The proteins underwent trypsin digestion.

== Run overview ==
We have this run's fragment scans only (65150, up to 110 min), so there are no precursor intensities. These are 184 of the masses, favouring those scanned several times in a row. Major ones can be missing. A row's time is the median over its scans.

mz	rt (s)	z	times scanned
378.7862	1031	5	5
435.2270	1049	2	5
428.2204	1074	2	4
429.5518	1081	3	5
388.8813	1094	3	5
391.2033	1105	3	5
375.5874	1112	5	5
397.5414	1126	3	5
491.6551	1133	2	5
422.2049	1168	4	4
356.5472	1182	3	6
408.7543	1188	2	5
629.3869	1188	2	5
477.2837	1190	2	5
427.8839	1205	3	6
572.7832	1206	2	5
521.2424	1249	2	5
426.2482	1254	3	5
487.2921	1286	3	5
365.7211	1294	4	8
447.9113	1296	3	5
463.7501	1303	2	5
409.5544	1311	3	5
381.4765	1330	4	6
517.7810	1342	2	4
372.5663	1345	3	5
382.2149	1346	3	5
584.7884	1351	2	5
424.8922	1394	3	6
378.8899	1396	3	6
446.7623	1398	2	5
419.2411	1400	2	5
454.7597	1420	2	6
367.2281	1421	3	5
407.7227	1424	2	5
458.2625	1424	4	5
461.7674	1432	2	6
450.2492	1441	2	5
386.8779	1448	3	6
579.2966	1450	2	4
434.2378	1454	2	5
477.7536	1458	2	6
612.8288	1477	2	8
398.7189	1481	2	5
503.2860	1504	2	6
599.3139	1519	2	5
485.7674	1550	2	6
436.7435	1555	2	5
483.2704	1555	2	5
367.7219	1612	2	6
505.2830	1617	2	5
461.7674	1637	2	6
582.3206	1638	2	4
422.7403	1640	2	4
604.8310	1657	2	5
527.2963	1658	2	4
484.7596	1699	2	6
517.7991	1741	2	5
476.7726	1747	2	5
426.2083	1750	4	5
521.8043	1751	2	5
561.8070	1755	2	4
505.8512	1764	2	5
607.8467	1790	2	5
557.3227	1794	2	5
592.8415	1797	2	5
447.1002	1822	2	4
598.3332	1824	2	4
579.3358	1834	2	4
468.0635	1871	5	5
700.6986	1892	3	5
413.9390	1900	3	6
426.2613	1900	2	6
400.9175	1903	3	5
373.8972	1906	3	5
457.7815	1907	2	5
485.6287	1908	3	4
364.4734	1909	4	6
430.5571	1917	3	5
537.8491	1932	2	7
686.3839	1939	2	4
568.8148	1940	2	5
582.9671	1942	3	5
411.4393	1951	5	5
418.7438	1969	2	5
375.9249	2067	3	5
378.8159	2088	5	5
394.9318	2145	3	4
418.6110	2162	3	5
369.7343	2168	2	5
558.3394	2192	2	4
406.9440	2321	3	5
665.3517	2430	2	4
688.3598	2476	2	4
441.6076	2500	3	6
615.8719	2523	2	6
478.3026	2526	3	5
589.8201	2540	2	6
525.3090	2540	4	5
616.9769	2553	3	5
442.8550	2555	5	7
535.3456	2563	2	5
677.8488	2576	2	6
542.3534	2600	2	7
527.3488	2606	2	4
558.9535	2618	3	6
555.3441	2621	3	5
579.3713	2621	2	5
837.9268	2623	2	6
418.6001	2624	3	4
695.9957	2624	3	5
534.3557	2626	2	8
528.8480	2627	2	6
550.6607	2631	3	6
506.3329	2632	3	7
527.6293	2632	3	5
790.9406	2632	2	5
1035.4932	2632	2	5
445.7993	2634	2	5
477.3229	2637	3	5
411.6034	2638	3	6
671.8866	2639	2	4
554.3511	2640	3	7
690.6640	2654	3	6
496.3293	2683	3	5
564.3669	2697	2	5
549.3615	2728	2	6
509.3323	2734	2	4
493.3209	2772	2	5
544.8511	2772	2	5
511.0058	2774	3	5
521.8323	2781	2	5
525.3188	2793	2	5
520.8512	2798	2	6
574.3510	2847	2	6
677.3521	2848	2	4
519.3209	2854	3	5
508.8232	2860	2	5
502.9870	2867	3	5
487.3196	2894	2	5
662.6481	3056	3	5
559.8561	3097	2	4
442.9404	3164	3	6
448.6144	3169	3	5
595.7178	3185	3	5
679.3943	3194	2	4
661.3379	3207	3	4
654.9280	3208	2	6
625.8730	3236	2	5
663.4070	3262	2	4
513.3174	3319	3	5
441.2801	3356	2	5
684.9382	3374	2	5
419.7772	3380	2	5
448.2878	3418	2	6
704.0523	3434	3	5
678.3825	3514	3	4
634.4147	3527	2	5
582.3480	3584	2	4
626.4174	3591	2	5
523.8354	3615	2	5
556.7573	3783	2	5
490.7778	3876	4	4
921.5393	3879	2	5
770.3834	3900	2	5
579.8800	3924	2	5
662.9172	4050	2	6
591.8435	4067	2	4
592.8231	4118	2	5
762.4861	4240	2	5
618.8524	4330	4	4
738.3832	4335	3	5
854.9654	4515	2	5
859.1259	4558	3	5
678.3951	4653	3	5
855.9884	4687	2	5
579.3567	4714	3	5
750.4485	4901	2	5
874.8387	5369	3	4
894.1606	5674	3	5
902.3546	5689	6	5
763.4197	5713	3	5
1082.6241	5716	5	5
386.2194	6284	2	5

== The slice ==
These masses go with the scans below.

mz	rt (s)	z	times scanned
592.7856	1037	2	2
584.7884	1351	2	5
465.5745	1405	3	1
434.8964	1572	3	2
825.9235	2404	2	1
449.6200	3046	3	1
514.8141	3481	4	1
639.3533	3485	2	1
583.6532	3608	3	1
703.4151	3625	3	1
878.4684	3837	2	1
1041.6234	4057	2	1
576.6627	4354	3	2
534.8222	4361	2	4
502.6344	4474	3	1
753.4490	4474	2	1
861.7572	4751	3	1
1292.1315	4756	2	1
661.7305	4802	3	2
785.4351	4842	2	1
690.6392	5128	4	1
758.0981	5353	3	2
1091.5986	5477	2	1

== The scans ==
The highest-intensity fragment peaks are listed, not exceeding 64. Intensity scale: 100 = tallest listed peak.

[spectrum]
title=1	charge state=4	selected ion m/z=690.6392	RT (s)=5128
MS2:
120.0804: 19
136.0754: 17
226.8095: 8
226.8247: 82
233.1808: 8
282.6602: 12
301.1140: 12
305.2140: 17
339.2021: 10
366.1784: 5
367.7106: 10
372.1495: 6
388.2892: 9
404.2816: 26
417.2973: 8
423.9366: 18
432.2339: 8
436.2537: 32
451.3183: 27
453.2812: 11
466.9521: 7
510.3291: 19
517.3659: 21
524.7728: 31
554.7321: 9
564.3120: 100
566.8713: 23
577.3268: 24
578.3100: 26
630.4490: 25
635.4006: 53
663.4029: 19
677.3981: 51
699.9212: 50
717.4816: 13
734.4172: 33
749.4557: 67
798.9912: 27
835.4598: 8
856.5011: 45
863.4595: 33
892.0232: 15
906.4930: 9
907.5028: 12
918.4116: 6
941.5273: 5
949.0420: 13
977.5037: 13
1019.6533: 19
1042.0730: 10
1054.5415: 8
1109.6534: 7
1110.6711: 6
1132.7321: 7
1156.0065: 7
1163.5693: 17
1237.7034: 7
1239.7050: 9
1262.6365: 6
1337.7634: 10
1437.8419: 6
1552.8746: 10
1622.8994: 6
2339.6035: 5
Potential peptides:
1) [TMTpro]-MQLGENADVVEHLGELLK[TMTpro]R: 99%
Peak labels: {"GEN internal": 301.1140, "whole tag": 305.2140, "VEH internal": 366.1784, "GENA internal": 372.1495, "y4²⁺": 417.2973, "y8³⁺": 423.9366, "b1": 436.2537, "y9³⁺": 466.9521, "y6²⁺": 510.3291, "b2": 564.3120, "y7²⁺": 566.8713, "y8²⁺": 635.4006, "b3": 677.3981, "y9²⁺": 699.9212, "b4": 734.4172, "y10²⁺": 749.4557, "y11²⁺": 798.9912, "a5": 835.4598, "y12²⁺": 856.5011, "b5": 863.4595, "y13²⁺": 892.0232, "y14²⁺": 949.0420, "b6": 977.5037, "y6": 1019.6533, "y16²⁺": 1042.0730, "y7": 1132.7321, "b8": 1163.5693, "b9": 1262.6365}

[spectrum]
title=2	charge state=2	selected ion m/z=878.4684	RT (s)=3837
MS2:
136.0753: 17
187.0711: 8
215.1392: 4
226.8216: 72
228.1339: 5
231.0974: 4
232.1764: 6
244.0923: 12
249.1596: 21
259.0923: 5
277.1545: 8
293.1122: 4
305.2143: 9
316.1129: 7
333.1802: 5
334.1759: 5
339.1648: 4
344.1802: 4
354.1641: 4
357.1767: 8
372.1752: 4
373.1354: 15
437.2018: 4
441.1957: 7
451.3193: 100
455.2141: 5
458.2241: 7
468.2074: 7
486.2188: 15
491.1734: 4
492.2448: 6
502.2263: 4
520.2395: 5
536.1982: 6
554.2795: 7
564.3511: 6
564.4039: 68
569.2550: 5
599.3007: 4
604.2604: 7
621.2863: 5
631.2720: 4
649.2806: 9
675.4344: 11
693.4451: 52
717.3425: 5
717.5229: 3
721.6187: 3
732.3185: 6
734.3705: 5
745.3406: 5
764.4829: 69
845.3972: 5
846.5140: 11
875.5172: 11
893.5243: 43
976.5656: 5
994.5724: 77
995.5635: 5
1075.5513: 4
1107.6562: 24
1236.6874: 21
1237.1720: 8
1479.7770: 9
Potential peptides:
1) YLGGEELTEAEIK[TMTpro]: 99%
Peak labels: {"imm. Y": 136.0753, "GE internal": 187.0711, "LT internal": 215.1392, "LGG internal": 228.1339, "TE internal": 231.0974, "GGE internal": 244.0923, "a2": 249.1596, "EE internal": 259.0923, "b2": 277.1545, "whole tag": 305.2143, "GEE internal": 316.1129, "b3": 334.1759, "ELT internal": 344.1802, "EEL-H2O internal": 354.1641, "LGGE internal": 357.1767, "EEL internal": 372.1752, "GGEE internal": 373.1354, "y1": 451.3193, "a5": 492.2448, "b5-H2O": 502.2263, "b5": 520.2395, "y2": 564.4039, "a6": 621.2863, "b6-H2O": 631.2720, "b6": 649.2806, "y3-H2O": 675.4344, "y3": 693.4451, "y4": 764.4829, "b8-H2O": 845.3972, "y5-H2O": 875.5172, "y5": 893.5243, "y6-H2O": 976.5656, "y6": 994.5724, "y7": 1107.6562, "y8": 1236.6874, "y11": 1479.7770}

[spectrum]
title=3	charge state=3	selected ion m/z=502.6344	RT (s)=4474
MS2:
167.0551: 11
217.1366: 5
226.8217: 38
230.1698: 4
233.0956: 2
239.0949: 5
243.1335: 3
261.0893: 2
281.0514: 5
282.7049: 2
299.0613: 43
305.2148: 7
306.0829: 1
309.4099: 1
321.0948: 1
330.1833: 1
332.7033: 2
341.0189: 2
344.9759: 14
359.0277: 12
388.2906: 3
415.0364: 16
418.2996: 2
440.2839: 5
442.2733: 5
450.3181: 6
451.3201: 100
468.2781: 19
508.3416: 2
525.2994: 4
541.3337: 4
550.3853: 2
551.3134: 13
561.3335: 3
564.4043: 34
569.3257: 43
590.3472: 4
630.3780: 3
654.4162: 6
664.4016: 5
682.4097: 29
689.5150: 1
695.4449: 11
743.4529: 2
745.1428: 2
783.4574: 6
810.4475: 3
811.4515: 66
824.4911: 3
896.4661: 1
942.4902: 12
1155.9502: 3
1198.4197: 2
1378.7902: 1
Potential peptides:
1) [TMTpro]-YTLEMIK[TMTpro]: 99%
Peak labels: {"EM-CO internal": 233.0956, "LE internal": 243.1335, "EM internal": 261.0893, "y2²⁺": 282.7049, "whole tag": 305.2148, "a1": 440.2839, "y1": 451.3201, "b1": 468.2781, "a2": 541.3337, "b2-H2O": 551.3134, "y2": 564.4043, "b2": 569.3257, "a3": 654.4162, "b3-H2O": 664.4016, "b3": 682.4097, "y3": 695.4449, "a4": 783.4574, "b4": 811.4515, "y4": 824.4911, "b5": 942.4902}

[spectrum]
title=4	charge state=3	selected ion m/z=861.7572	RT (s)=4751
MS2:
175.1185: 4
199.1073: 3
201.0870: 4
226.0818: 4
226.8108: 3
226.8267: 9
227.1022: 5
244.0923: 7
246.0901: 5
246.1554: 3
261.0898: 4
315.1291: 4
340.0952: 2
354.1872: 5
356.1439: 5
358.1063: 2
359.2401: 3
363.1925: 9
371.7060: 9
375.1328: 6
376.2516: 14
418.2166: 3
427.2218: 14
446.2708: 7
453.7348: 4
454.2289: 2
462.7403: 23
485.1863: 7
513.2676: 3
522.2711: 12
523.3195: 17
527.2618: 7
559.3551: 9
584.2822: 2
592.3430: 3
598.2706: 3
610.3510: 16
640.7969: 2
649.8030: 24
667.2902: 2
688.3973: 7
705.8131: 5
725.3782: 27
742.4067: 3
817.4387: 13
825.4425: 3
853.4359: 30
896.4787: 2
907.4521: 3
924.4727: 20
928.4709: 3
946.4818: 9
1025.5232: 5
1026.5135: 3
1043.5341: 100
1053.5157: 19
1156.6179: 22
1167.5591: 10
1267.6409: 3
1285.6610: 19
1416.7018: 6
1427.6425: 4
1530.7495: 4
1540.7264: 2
Potential peptides:
1) [TMTpro]-AFSDQAENMELPEEEISLAR: 99%
Peak labels: {"y1": 175.1185, "PE-CO internal": 199.1073, "AE internal": 201.0870, "PE internal": 227.1022, "DQ internal": 244.0923, "NM internal": 246.0901, "y2": 246.1554, "ME internal": 261.0898, "DQA internal": 315.1291, "PEE internal": 356.1439, "y3": 359.2401, "ENM internal": 375.1328, "b1": 376.2516, "y4": 446.2708, "PEEE internal": 485.1863, "y9-H2O²⁺": 513.2676, "y9²⁺": 522.2711, "b2": 523.3195, "y5": 559.3551, "b3-H2O": 592.3430, "PEEEI internal": 598.2706, "b3": 610.3510, "y6": 688.3973, "b4": 725.3782, "y7": 817.4387, "a5": 825.4425, "b5": 853.4359, "a6": 896.4787, "b6-NH3": 907.4521, "b6": 924.4727, "y8-H2O": 928.4709, "y8": 946.4818, "y9-H2O": 1025.5232, "y9-NH3": 1026.5135, "y9": 1043.5341, "b7": 1053.5157, "y10": 1156.6179, "b8": 1167.5591, "y11-H2O": 1267.6409, "y11": 1285.6610, "y12": 1416.7018, "b10": 1427.6425, "y13": 1530.7495, "b11": 1540.7264}

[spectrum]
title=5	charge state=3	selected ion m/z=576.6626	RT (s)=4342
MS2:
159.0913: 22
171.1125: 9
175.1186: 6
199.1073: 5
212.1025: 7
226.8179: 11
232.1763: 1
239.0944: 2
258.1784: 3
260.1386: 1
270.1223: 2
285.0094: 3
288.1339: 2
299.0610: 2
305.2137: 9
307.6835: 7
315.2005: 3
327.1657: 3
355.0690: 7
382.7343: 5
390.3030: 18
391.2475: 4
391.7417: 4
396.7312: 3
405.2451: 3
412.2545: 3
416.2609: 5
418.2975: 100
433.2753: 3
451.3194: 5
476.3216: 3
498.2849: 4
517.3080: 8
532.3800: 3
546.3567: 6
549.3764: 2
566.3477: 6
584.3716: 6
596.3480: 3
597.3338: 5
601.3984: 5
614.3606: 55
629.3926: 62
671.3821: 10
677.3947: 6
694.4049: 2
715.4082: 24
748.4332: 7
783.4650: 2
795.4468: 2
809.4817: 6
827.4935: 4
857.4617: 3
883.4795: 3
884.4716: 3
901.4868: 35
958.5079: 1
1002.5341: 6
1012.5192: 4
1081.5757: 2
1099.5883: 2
Potential peptides:
1) [TMTpro]-IPNPTWTPTAGIR: 99%
Peak labels: {"imm. W": 159.0913, "GI internal": 171.1125, "y1": 175.1186, "PT internal": 199.1073, "PN internal": 212.1025, "TW-CO internal": 260.1386, "TW-H2O internal": 270.1223, "TW internal": 288.1339, "whole tag": 305.2137, "y6²⁺": 307.6835, "PTAG internal": 327.1657, "a1": 390.3030, "y4": 416.2609, "b1": 418.2975, "y5": 517.3080, "y6-H2O": 596.3480, "y6-NH3": 597.3338, "a3": 601.3984, "y6": 614.3606, "b3": 629.3926, "y7": 715.4082, "b5-H2O": 809.4817, "b5": 827.4935, "y8-H2O": 883.4795, "y8": 901.4868, "y9": 1002.5341, "y10-H2O": 1081.5757, "y10": 1099.5883}

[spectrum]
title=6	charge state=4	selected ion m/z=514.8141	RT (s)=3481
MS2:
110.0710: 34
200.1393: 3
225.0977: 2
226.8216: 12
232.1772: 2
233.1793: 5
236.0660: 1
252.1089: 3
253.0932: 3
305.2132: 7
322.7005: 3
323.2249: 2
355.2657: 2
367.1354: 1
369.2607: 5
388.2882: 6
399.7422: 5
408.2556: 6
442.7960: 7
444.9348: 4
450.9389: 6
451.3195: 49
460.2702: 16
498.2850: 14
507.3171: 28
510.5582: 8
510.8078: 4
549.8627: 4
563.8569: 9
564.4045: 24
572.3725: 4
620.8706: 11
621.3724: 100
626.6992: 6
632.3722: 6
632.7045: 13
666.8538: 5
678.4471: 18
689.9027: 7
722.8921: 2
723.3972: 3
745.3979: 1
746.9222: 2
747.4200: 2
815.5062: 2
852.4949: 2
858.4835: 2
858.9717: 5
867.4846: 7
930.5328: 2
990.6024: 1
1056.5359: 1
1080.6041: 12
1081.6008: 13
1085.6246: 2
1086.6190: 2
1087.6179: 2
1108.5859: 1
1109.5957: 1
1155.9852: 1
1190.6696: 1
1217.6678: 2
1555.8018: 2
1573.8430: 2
Potential peptides:
1) [TMTpro]-K[TMTpro]FEIDHNLK[TMTpro]: 99%
Peak labels: {"imm. H": 110.0710, "DH-CO internal": 225.0977, "HN internal": 252.1089, "DH internal": 253.0932, "whole tag": 305.2132, "DHN internal": 367.1354, "b1²⁺": 369.2607, "y4-NH3²⁺": 399.7422, "y4²⁺": 408.2556, "b2²⁺": 442.7960, "y1": 451.3195, "b6³⁺": 460.2702, "b7³⁺": 498.2850, "b3²⁺": 507.3171, "p-NH3⁴⁺": 510.5582, "p-NH3⁴⁺ 13C": 510.8078, "b4²⁺": 563.8569, "y2": 564.4045, "b5²⁺": 621.3724, "y3": 678.4471, "b6²⁺": 689.9027, "b7²⁺": 746.9222, "b7²⁺ 13C": 747.4200, "y4": 815.5062, "y5": 930.5328}

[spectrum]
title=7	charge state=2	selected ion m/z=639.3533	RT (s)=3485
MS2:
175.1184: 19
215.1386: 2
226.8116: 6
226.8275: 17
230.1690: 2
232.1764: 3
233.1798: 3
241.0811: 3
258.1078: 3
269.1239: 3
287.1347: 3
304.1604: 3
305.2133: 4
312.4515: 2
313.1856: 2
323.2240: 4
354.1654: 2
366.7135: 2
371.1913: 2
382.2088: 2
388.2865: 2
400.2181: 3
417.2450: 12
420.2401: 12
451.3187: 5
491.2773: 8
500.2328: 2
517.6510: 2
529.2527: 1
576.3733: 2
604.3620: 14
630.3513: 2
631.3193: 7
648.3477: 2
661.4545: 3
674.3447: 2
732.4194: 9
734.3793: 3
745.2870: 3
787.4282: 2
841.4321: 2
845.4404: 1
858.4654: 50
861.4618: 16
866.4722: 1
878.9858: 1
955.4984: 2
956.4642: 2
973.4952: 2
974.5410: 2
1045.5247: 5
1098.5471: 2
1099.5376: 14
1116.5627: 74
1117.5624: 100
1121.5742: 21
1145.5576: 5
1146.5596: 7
Potential peptides:
1) [TMTpro]-DALQELER: 99%
Peak labels: {"y1": 175.1184, "y2-NH3": 287.1347, "y2": 304.1604, "whole tag": 305.2133, "ALQ internal": 313.1856, "LQE internal": 371.1913, "y3-NH3": 400.2181, "y3": 417.2450, "b1": 420.2401, "b2": 491.2773, "QELE internal": 500.2328, "b3": 604.3620, "p-H2O²⁺": 630.3513, "y5": 674.3447, "b4": 732.4194, "y6": 787.4282, "y7-NH3": 841.4321, "y7": 858.4654, "b5": 861.4618, "b6": 974.5410}

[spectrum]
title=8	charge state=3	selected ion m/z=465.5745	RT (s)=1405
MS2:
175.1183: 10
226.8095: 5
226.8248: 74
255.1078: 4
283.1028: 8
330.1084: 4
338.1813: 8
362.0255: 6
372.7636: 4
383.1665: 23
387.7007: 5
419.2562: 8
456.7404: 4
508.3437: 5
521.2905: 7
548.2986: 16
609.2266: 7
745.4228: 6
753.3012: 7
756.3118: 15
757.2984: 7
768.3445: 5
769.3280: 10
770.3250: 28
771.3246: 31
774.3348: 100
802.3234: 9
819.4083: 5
Potential peptides: unknown

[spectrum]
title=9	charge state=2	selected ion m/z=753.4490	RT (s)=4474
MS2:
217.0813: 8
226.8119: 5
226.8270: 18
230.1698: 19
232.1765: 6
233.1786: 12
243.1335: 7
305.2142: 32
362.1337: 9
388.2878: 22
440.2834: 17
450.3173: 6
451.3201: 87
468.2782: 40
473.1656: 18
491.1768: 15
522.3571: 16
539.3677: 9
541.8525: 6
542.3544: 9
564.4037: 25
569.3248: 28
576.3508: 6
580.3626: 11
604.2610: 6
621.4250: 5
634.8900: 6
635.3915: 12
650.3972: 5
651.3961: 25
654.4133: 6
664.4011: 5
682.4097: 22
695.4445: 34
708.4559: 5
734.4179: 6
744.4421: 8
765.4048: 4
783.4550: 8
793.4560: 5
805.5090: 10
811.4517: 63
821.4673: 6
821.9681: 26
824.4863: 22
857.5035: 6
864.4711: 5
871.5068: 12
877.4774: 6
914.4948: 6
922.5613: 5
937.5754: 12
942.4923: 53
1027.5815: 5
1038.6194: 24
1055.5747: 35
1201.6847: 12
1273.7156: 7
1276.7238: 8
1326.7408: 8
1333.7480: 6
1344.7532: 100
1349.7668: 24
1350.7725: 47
Same neutral mass as scan 3, at another charge and at about the same time. The peaks in common include scan 3's b2, b3, b4, b5, y1, y2, y3 and y4.
Potential peptides:
1) [TMTpro]-YTLEMIK[TMTpro]: 99%
Peak labels: {"LE internal": 243.1335, "whole tag": 305.2142, "a1": 440.2834, "y1": 451.3201, "b1": 468.2782, "y2": 564.4037, "b2": 569.3248, "a3": 654.4133, "b3-H2O": 664.4011, "b3": 682.4097, "y3": 695.4445, "p-H2O²⁺": 744.4421, "a4": 783.4550, "b4": 811.4517, "y4": 824.4863, "a5": 914.4948, "y5": 937.5754, "b5": 942.4923, "a6": 1027.5815, "y6": 1038.6194, "b6": 1055.5747}

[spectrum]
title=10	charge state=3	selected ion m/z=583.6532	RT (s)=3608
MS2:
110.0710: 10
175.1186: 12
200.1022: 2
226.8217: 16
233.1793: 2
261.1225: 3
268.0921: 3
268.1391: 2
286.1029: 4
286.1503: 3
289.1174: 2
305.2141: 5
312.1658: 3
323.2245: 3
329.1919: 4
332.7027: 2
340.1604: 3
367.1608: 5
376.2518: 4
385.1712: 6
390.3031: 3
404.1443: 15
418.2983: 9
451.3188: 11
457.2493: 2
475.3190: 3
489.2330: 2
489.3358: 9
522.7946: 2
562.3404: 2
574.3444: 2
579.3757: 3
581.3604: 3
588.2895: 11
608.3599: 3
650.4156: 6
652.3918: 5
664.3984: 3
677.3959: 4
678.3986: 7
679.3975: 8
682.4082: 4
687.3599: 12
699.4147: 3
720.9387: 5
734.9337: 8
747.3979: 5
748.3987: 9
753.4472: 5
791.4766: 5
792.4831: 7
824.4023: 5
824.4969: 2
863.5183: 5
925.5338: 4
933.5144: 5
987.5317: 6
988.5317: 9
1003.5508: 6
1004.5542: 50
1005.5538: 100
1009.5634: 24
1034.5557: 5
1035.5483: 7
Potential peptides:
1) [TMTpro]-LYTAATHVMQPGR: 99%
Peak labels: {"imm. H": 110.0710, "y1": 175.1186, "whole tag": 305.2141, "y3-NH3": 312.1658, "y3": 329.1919, "a1": 390.3031, "b1": 418.2983, "y4": 457.2493, "b7-H2O²⁺": 522.7946, "b2": 581.3604, "y5": 588.2895, "b3-H2O": 664.3984, "b3": 682.4082, "y6": 687.3599, "b4": 753.4472, "b6": 925.5338}

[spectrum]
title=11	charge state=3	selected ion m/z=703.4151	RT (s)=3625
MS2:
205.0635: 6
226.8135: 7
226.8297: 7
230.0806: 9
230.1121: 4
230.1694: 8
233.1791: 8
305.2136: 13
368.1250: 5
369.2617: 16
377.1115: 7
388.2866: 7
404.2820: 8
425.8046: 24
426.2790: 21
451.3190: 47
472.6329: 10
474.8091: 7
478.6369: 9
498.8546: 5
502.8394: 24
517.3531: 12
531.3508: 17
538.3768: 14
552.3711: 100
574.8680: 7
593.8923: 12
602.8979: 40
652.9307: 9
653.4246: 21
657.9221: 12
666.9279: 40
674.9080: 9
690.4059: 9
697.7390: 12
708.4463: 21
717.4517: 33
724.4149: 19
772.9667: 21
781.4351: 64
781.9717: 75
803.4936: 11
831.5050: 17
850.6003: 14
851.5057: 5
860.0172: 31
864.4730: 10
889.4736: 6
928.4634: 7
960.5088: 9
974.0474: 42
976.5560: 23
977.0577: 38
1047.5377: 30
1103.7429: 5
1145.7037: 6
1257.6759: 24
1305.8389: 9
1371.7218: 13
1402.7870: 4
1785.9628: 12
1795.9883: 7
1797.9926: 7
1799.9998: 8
Potential peptides:
1) [TMTpro]-K[TMTpro]NPISAENITGLSR: 99%
Peak labels: {"whole tag": 305.2136, "b1²⁺": 369.2617, "b2²⁺": 426.2790, "b3²⁺": 474.8091, "b4²⁺": 531.3508, "b5²⁺": 574.8680, "b7²⁺": 674.9080, "p-NH3³⁺": 697.7390, "y8": 889.4736, "y9": 960.5088, "y10": 1047.5377, "y12": 1257.6759, "y13": 1371.7218}

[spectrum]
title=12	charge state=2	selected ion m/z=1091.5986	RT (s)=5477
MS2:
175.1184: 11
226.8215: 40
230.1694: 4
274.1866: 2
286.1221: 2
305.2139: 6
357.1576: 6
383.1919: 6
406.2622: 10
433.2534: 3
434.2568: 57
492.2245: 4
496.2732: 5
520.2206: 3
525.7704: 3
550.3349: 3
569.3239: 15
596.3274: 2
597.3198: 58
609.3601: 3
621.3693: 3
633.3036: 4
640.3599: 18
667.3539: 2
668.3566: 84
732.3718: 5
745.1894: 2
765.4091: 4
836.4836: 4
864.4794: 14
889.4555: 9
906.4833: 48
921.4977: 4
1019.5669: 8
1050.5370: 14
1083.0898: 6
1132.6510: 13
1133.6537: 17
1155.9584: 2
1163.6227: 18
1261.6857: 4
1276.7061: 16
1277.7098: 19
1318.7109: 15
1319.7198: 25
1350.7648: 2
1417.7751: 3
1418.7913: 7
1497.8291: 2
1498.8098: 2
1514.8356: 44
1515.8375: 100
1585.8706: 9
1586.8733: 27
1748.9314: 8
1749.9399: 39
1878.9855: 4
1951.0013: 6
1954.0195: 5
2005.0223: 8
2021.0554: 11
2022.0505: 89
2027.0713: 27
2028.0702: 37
Potential peptides:
1) [TMTpro]-EYAPVGELIPGMAYLVR: 99%
Peak labels: {"y1": 175.1184, "y2": 274.1866, "PGM internal": 286.1221, "whole tag": 305.2139, "PGMA internal": 357.1576, "PVGE internal": 383.1919, "a1": 406.2622, "b1": 434.2568, "PVGEL internal": 496.2732, "PGMAY internal": 520.2206, "y4": 550.3349, "a2": 569.3239, "b2": 597.3198, "PVGELI internal": 609.3601, "y5": 621.3693, "PGMAYL internal": 633.3036, "a3": 640.3599, "b3": 668.3566, "b4": 765.4091, "a5": 836.4836, "b5": 864.4794, "y8-NH3": 889.4555, "y8": 906.4833, "b6": 921.4977, "y9": 1019.5669, "b7": 1050.5370, "p-NH3²⁺": 1083.0898, "y10": 1132.6510, "y10 13C": 1133.6537, "b8": 1163.6227, "y11": 1261.6857, "b9": 1276.7061, "b9 13C": 1277.7098, "y12": 1318.7109, "y13": 1417.7751, "y14": 1514.8356, "y15": 1585.8706, "y16": 1748.9314}

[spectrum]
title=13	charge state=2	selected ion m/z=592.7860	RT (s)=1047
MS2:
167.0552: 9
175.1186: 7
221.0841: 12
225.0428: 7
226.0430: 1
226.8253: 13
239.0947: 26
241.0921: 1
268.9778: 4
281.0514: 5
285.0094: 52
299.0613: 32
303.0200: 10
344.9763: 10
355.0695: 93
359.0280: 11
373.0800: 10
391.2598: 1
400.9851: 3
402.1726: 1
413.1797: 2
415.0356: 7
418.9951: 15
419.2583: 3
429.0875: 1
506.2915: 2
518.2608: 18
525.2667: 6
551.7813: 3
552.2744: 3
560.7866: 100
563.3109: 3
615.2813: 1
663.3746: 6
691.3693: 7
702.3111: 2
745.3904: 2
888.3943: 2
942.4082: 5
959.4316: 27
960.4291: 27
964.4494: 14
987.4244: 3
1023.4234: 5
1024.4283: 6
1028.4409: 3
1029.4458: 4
Potential peptides:
1) [TMTpro]-NSGQM[Oxidation]GDR: 90%
Peak labels: {"y1": 175.1186, "y4-NH3²⁺": 239.0947, "a1": 391.2598, "b1": 419.2583, "b2": 506.2915, "p-CH4SO²⁺": 560.7866, "b3": 563.3109, "y6-CH4SO": 615.2813, "a4": 663.3746, "b4": 691.3693}

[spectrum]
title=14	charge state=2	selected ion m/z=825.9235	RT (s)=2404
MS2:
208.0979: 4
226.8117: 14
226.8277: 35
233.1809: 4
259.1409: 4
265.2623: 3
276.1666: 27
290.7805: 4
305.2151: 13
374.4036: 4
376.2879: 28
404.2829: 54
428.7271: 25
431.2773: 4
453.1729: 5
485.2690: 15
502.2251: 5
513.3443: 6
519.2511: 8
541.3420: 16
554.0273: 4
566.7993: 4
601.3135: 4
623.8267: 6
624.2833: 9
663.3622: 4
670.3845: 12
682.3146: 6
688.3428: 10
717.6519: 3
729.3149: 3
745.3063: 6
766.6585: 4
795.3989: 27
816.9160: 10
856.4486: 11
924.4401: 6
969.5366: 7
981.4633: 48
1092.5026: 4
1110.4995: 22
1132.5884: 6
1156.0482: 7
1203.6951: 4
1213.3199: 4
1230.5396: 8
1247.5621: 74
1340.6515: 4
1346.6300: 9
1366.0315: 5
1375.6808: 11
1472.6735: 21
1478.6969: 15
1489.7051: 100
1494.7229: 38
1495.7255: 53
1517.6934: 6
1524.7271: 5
Potential peptides:
1) [TMTpro]-VHEGELYNETR: 99%
Peak labels: {"y2-NH3": 259.1409, "y2": 276.1666, "whole tag": 305.2151, "a1": 376.2879, "b1": 404.2829, "b5²⁺": 428.7271, "HEGE internal": 453.1729, "b6²⁺": 485.2690, "y4-NH3": 502.2251, "a2": 513.3443, "y4": 519.2511, "b2": 541.3420, "b7²⁺": 566.7993, "b8²⁺": 623.8267, "y10²⁺": 624.2833, "b3": 670.3845, "y5": 682.3146, "b9²⁺": 688.3428, "y6": 795.3989, "p-H2O²⁺": 816.9160, "b5": 856.4486, "y7": 924.4401, "b6": 969.5366, "y8": 981.4633, "y9-H2O": 1092.5026, "y9": 1110.4995, "b7": 1132.5884, "y10-NH3": 1230.5396, "y10": 1247.5621, "b9": 1375.6808}

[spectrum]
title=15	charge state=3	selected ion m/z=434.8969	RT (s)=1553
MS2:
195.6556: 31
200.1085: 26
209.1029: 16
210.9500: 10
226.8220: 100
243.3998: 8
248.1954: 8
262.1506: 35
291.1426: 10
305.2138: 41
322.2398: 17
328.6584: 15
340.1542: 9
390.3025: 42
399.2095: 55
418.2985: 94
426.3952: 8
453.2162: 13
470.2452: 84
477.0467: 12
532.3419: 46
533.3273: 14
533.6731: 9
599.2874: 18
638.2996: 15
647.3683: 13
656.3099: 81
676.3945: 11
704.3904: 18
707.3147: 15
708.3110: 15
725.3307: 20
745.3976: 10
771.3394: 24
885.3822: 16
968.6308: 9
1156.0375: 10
Potential peptides:
1) [TMTpro]-INN[Deamidated]GEAHSR: 99%
Peak labels: {"y3²⁺": 200.1085, "AH internal": 209.1029, "y2": 262.1506, "y5-H2O²⁺": 291.1426, "whole tag": 305.2138, "y6²⁺": 328.6584, "a1": 390.3025, "y3": 399.2095, "b1": 418.2985, "y4-NH3": 453.2162, "y4": 470.2452, "b2": 532.3419, "y5": 599.2874, "y6-H2O": 638.2996, "b3": 647.3683, "y6": 656.3099, "a4": 676.3945, "b4": 704.3904, "y7": 771.3394, "y8": 885.3822}

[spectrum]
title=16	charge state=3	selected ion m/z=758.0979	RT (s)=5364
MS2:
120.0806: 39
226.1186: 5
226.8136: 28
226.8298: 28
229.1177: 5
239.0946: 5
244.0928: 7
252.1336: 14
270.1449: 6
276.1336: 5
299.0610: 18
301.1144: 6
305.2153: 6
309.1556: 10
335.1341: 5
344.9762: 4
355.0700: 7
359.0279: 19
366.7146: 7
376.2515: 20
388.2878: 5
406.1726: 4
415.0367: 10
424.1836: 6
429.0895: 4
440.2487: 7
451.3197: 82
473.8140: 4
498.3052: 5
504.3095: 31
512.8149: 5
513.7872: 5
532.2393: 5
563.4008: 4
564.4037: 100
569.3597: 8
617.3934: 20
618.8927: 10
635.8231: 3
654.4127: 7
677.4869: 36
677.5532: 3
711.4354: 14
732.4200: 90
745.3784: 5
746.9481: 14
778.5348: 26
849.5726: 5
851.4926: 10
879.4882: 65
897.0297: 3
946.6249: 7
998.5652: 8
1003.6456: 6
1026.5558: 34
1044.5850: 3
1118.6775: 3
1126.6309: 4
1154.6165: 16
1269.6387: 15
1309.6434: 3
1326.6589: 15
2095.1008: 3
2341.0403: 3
Potential peptides:
1) [TMTpro]-AQLDFFQN[Deamidated]GPATLLK[TMTpro]: 99%
Peak labels: {"imm. F": 120.0806, "GPA internal": 226.1186, "LD internal": 229.1177, "QN[Deamidated] internal": 244.0928, "PAT-H2O internal": 252.1336, "PAT internal": 270.1449, "FQ internal": 276.1336, "QN[Deamidated]G internal": 301.1144, "whole tag": 305.2153, "b1": 376.2515, "y1": 451.3197, "y6²⁺": 473.8140, "b2": 504.3095, "y2": 564.4037, "b3": 617.3934, "y3": 677.4869, "b4": 732.4200, "y4": 778.5348, "y5": 849.5726, "a5": 851.4926, "b5": 879.4882, "y6": 946.6249, "a6": 998.5652, "y7": 1003.6456, "b6": 1026.5558, "y8": 1118.6775, "b7": 1154.6165, "b8": 1269.6387, "b9-NH3": 1309.6434, "b9": 1326.6589}

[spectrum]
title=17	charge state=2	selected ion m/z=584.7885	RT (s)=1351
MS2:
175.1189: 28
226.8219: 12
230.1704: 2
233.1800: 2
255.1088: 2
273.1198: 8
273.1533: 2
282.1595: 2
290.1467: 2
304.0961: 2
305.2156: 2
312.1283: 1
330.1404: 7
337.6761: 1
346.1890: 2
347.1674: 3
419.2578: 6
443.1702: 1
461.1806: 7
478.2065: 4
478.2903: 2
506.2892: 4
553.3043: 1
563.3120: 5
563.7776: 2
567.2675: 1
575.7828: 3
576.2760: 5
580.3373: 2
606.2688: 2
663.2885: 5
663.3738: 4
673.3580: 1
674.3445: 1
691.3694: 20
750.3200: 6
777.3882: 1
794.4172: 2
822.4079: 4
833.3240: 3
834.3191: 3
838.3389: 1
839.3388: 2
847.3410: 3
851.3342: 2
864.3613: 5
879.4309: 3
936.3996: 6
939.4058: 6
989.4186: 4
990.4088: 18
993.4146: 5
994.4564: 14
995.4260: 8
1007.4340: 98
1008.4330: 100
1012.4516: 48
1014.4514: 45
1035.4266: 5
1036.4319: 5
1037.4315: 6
Relative to scan 13, the neutral mass is about 15.99 Da lighter. Recurring here: that scan's b1, b2, b3, b4 and y1.
Potential peptides:
1) [TMTpro]-NSGQMGDR: 99%
Peak labels: {"y1": 175.1189, "y2-NH3": 273.1198, "y2": 290.1467, "MGD internal": 304.0961, "whole tag": 305.2156, "y3-NH3": 330.1404, "y3": 347.1674, "b1": 419.2578, "y4-NH3": 461.1806, "y4": 478.2065, "a2": 478.2903, "b2": 506.2892, "b3": 563.3120, "p-H2O²⁺": 575.7828, "p-NH3²⁺": 576.2760, "y5": 606.2688, "y6": 663.2885, "a4": 663.3738, "b4-H2O": 673.3580, "b4-NH3": 674.3445, "b4": 691.3694, "y7": 750.3200, "a5": 794.4172, "b5": 822.4079, "b6": 879.4309, "b7": 994.4564}

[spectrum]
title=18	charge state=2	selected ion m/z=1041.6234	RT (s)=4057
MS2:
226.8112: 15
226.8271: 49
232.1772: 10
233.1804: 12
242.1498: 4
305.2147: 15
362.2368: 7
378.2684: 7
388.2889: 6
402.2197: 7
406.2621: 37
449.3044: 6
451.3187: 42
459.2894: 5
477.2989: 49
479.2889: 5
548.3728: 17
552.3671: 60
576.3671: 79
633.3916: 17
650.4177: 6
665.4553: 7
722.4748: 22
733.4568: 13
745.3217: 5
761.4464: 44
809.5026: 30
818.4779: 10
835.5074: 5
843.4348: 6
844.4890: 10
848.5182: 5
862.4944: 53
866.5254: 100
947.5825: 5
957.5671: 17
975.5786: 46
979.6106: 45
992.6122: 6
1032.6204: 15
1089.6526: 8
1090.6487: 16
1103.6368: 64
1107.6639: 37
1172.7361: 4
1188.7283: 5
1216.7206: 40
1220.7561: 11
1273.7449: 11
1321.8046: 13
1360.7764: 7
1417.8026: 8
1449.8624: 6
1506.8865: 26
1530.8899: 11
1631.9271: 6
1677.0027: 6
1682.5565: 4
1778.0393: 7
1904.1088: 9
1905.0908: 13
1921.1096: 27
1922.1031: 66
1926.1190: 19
Potential peptides:
1) [TMTpro]-TAVGQTIQIGSGITK[TMTpro]: 99%
Peak labels: {"IQ internal": 242.1498, "whole tag": 305.2147, "a1": 378.2684, "b1": 406.2621, "a2": 449.3044, "y1": 451.3187, "b2-H2O": 459.2894, "b2": 477.2989, "a3": 548.3728, "y2": 552.3671, "b3": 576.3671, "b4": 633.3916, "y3": 665.4553, "y4": 722.4748, "a5": 733.4568, "b5": 761.4464, "y5": 809.5026, "b6-H2O": 844.4890, "y6-H2O": 848.5182, "b6": 862.4944, "y6": 866.5254, "a7": 947.5825, "b7-H2O": 957.5671, "b7": 975.5786, "y7": 979.6106, "p-H2O²⁺": 1032.6204, "y8-H2O": 1089.6526, "y8-NH3": 1090.6487, "b8": 1103.6368, "y8": 1107.6639, "a9": 1188.7283, "b9": 1216.7206, "y9": 1220.7561, "b10": 1273.7449, "y10": 1321.8046, "b11": 1360.7764, "b12": 1417.8026, "y11": 1449.8624, "y12": 1506.8865, "b13": 1530.8899, "b14": 1631.9271, "y14": 1677.0027}

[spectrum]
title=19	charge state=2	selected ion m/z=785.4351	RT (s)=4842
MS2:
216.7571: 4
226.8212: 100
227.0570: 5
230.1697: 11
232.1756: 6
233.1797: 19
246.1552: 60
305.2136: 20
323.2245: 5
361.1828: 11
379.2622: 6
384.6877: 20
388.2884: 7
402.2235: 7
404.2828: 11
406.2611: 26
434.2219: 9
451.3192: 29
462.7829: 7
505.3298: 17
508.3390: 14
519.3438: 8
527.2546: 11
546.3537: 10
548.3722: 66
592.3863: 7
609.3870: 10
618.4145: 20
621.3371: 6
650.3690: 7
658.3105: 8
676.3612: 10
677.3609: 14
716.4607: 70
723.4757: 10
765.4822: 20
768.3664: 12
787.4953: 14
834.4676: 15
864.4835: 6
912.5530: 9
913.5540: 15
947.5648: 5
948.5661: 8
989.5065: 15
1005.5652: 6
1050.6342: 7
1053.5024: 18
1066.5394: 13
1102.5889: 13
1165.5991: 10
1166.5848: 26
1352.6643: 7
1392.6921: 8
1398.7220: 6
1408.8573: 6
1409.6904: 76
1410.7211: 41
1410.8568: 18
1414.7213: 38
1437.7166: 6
Potential peptides:
1) [TMTpro]-TVLFFPAEDAR: 99%
Peak labels: {"y2": 246.1552, "whole tag": 305.2136, "y3": 361.1828, "b1": 406.2611, "b2": 505.3298, "b3": 618.4145, "y6": 658.3105, "b4": 765.4822, "b5": 912.5530}

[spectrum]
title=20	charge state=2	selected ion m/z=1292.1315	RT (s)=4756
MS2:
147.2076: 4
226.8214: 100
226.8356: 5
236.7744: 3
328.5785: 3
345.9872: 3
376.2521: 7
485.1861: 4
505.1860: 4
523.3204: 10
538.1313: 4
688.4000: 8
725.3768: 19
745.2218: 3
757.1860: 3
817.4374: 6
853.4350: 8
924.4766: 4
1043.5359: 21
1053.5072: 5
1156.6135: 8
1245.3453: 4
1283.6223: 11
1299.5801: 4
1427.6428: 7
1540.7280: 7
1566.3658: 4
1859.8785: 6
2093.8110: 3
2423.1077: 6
The same neutral mass as scan 4, at another charge and at about the same time. Recurring here: scan 4's b6, b7, b10, b11, y6, y7, y9 and y10.
Potential peptides:
1) [TMTpro]-AFSDQAENMELPEEEISLAR: 99%
Peak labels: {"b1": 376.2521, "PEEE internal": 485.1861, "b2": 523.3204, "y6": 688.4000, "b4": 725.3768, "y7": 817.4374, "b5": 853.4350, "b6": 924.4766, "y9": 1043.5359, "b7": 1053.5072, "y10": 1156.6135, "p-NH3²⁺": 1283.6223, "b10": 1427.6428, "b11": 1540.7280}

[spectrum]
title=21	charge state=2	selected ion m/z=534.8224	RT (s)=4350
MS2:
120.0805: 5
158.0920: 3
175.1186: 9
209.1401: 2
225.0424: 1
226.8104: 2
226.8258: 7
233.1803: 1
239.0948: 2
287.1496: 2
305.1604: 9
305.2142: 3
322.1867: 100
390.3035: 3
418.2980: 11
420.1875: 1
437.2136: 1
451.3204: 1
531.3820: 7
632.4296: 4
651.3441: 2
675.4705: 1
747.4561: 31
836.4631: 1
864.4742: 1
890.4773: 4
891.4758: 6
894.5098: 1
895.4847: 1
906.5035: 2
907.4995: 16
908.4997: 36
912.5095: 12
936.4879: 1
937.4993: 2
Potential peptides: unassigned

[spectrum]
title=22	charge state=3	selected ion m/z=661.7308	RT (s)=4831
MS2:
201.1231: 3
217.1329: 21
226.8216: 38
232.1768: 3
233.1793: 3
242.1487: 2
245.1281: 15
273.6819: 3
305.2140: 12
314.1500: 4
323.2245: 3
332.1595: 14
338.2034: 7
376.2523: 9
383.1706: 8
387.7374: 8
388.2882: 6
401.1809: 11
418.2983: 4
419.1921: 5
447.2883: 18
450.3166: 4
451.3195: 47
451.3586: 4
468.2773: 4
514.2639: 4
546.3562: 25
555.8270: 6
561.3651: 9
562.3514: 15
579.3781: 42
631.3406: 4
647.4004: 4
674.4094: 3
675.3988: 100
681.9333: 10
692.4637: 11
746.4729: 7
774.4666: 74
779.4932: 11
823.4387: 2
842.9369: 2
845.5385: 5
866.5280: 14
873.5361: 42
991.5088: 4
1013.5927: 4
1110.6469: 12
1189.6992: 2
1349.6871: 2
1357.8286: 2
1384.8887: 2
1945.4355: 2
Potential peptides:
1) [TMTpro]-AAVEVVPFSSLQK[TMTpro]: 99%
Peak labels: {"SL internal": 201.1231, "PF-CO internal": 217.1329, "LQ internal": 242.1487, "PF internal": 245.1281, "whole tag": 305.2140, "PFS-H2O internal": 314.1500, "PFS internal": 332.1595, "b1": 376.2523, "PFSS internal": 419.1921, "b2": 447.2883, "y1": 451.3195, "b3": 546.3562, "y7²⁺": 555.8270, "y2-H2O": 561.3651, "y2-NH3": 562.3514, "y2": 579.3781, "a4": 647.4004, "b4": 675.3988, "y3": 692.4637, "a5": 746.4729, "b5": 774.4666, "y4": 779.4932, "a6": 845.5385, "y5": 866.5280, "b6": 873.5361, "y6": 1013.5927, "y7": 1110.6469}

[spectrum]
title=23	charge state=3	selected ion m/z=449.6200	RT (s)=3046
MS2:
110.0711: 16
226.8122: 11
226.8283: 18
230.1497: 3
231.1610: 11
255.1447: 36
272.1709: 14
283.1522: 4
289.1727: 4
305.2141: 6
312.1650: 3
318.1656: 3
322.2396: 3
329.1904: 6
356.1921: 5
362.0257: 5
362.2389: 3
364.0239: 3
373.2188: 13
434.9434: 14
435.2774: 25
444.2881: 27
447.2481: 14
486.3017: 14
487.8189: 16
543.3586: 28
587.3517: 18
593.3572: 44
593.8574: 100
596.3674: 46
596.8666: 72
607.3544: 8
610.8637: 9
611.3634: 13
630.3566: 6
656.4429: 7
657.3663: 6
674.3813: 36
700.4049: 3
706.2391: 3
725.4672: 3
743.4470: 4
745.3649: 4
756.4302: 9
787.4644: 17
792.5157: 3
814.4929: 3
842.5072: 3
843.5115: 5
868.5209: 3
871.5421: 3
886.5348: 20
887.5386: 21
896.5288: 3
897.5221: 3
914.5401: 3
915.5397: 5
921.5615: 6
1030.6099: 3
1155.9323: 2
Potential peptides:
1) [TMTpro]-RVLSTLTPR: 99%
Peak labels: {"b1²⁺": 231.1610, "y2-NH3": 255.1447, "y2": 272.1709, "whole tag": 305.2141, "y3-NH3": 356.1921, "y3": 373.2188, "y4": 486.3017, "b6²⁺": 487.8189, "b2-NH3": 543.3586, "y5": 587.3517, "b3-NH3": 656.4429, "y6": 674.3813, "y7": 787.4644, "y8-H2O": 868.5209, "y8": 886.5348, "y8 13C": 887.5386}

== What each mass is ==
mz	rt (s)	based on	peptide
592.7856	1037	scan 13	[TMTpro]-NSGQM[Oxidation]GDR
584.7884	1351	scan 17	[TMTpro]-NSGQMGDR
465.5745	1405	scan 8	unassigned
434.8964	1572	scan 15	[TMTpro]-INN[Deamidated]GEAHSR
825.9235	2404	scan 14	[TMTpro]-VHEGELYNETR
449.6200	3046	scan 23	[TMTpro]-RVLSTLTPR
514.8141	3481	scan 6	[TMTpro]-K[TMTpro]FEIDHNLK[TMTpro]
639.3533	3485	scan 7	[TMTpro]-DALQELER
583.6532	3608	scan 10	[TMTpro]-LYTAATHVMQPGR
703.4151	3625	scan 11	[TMTpro]-K[TMTpro]NPISAENITGLSR
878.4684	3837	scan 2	YLGGEELTEAEIK[TMTpro]
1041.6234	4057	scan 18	[TMTpro]-TAVGQTIQIGSGITK[TMTpro]
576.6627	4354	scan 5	[TMTpro]-IPNPTWTPTAGIR
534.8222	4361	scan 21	unassigned
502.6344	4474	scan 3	[TMTpro]-YTLEMIK[TMTpro]
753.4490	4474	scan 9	[TMTpro]-YTLEMIK[TMTpro]
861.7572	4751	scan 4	[TMTpro]-AFSDQAENMELPEEEISLAR
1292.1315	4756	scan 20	[TMTpro]-AFSDQAENMELPEEEISLAR
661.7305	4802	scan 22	[TMTpro]-AAVEVVPFSSLQK[TMTpro]
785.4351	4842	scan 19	[TMTpro]-TVLFFPAEDAR
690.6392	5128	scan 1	[TMTpro]-MQLGENADVVEHLGELLK[TMTpro]R
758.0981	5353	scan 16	[TMTpro]-AQLDFFQN[Deamidated]GPATLLK[TMTpro]
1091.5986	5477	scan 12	[TMTpro]-EYAPVGELIPGMAYLVR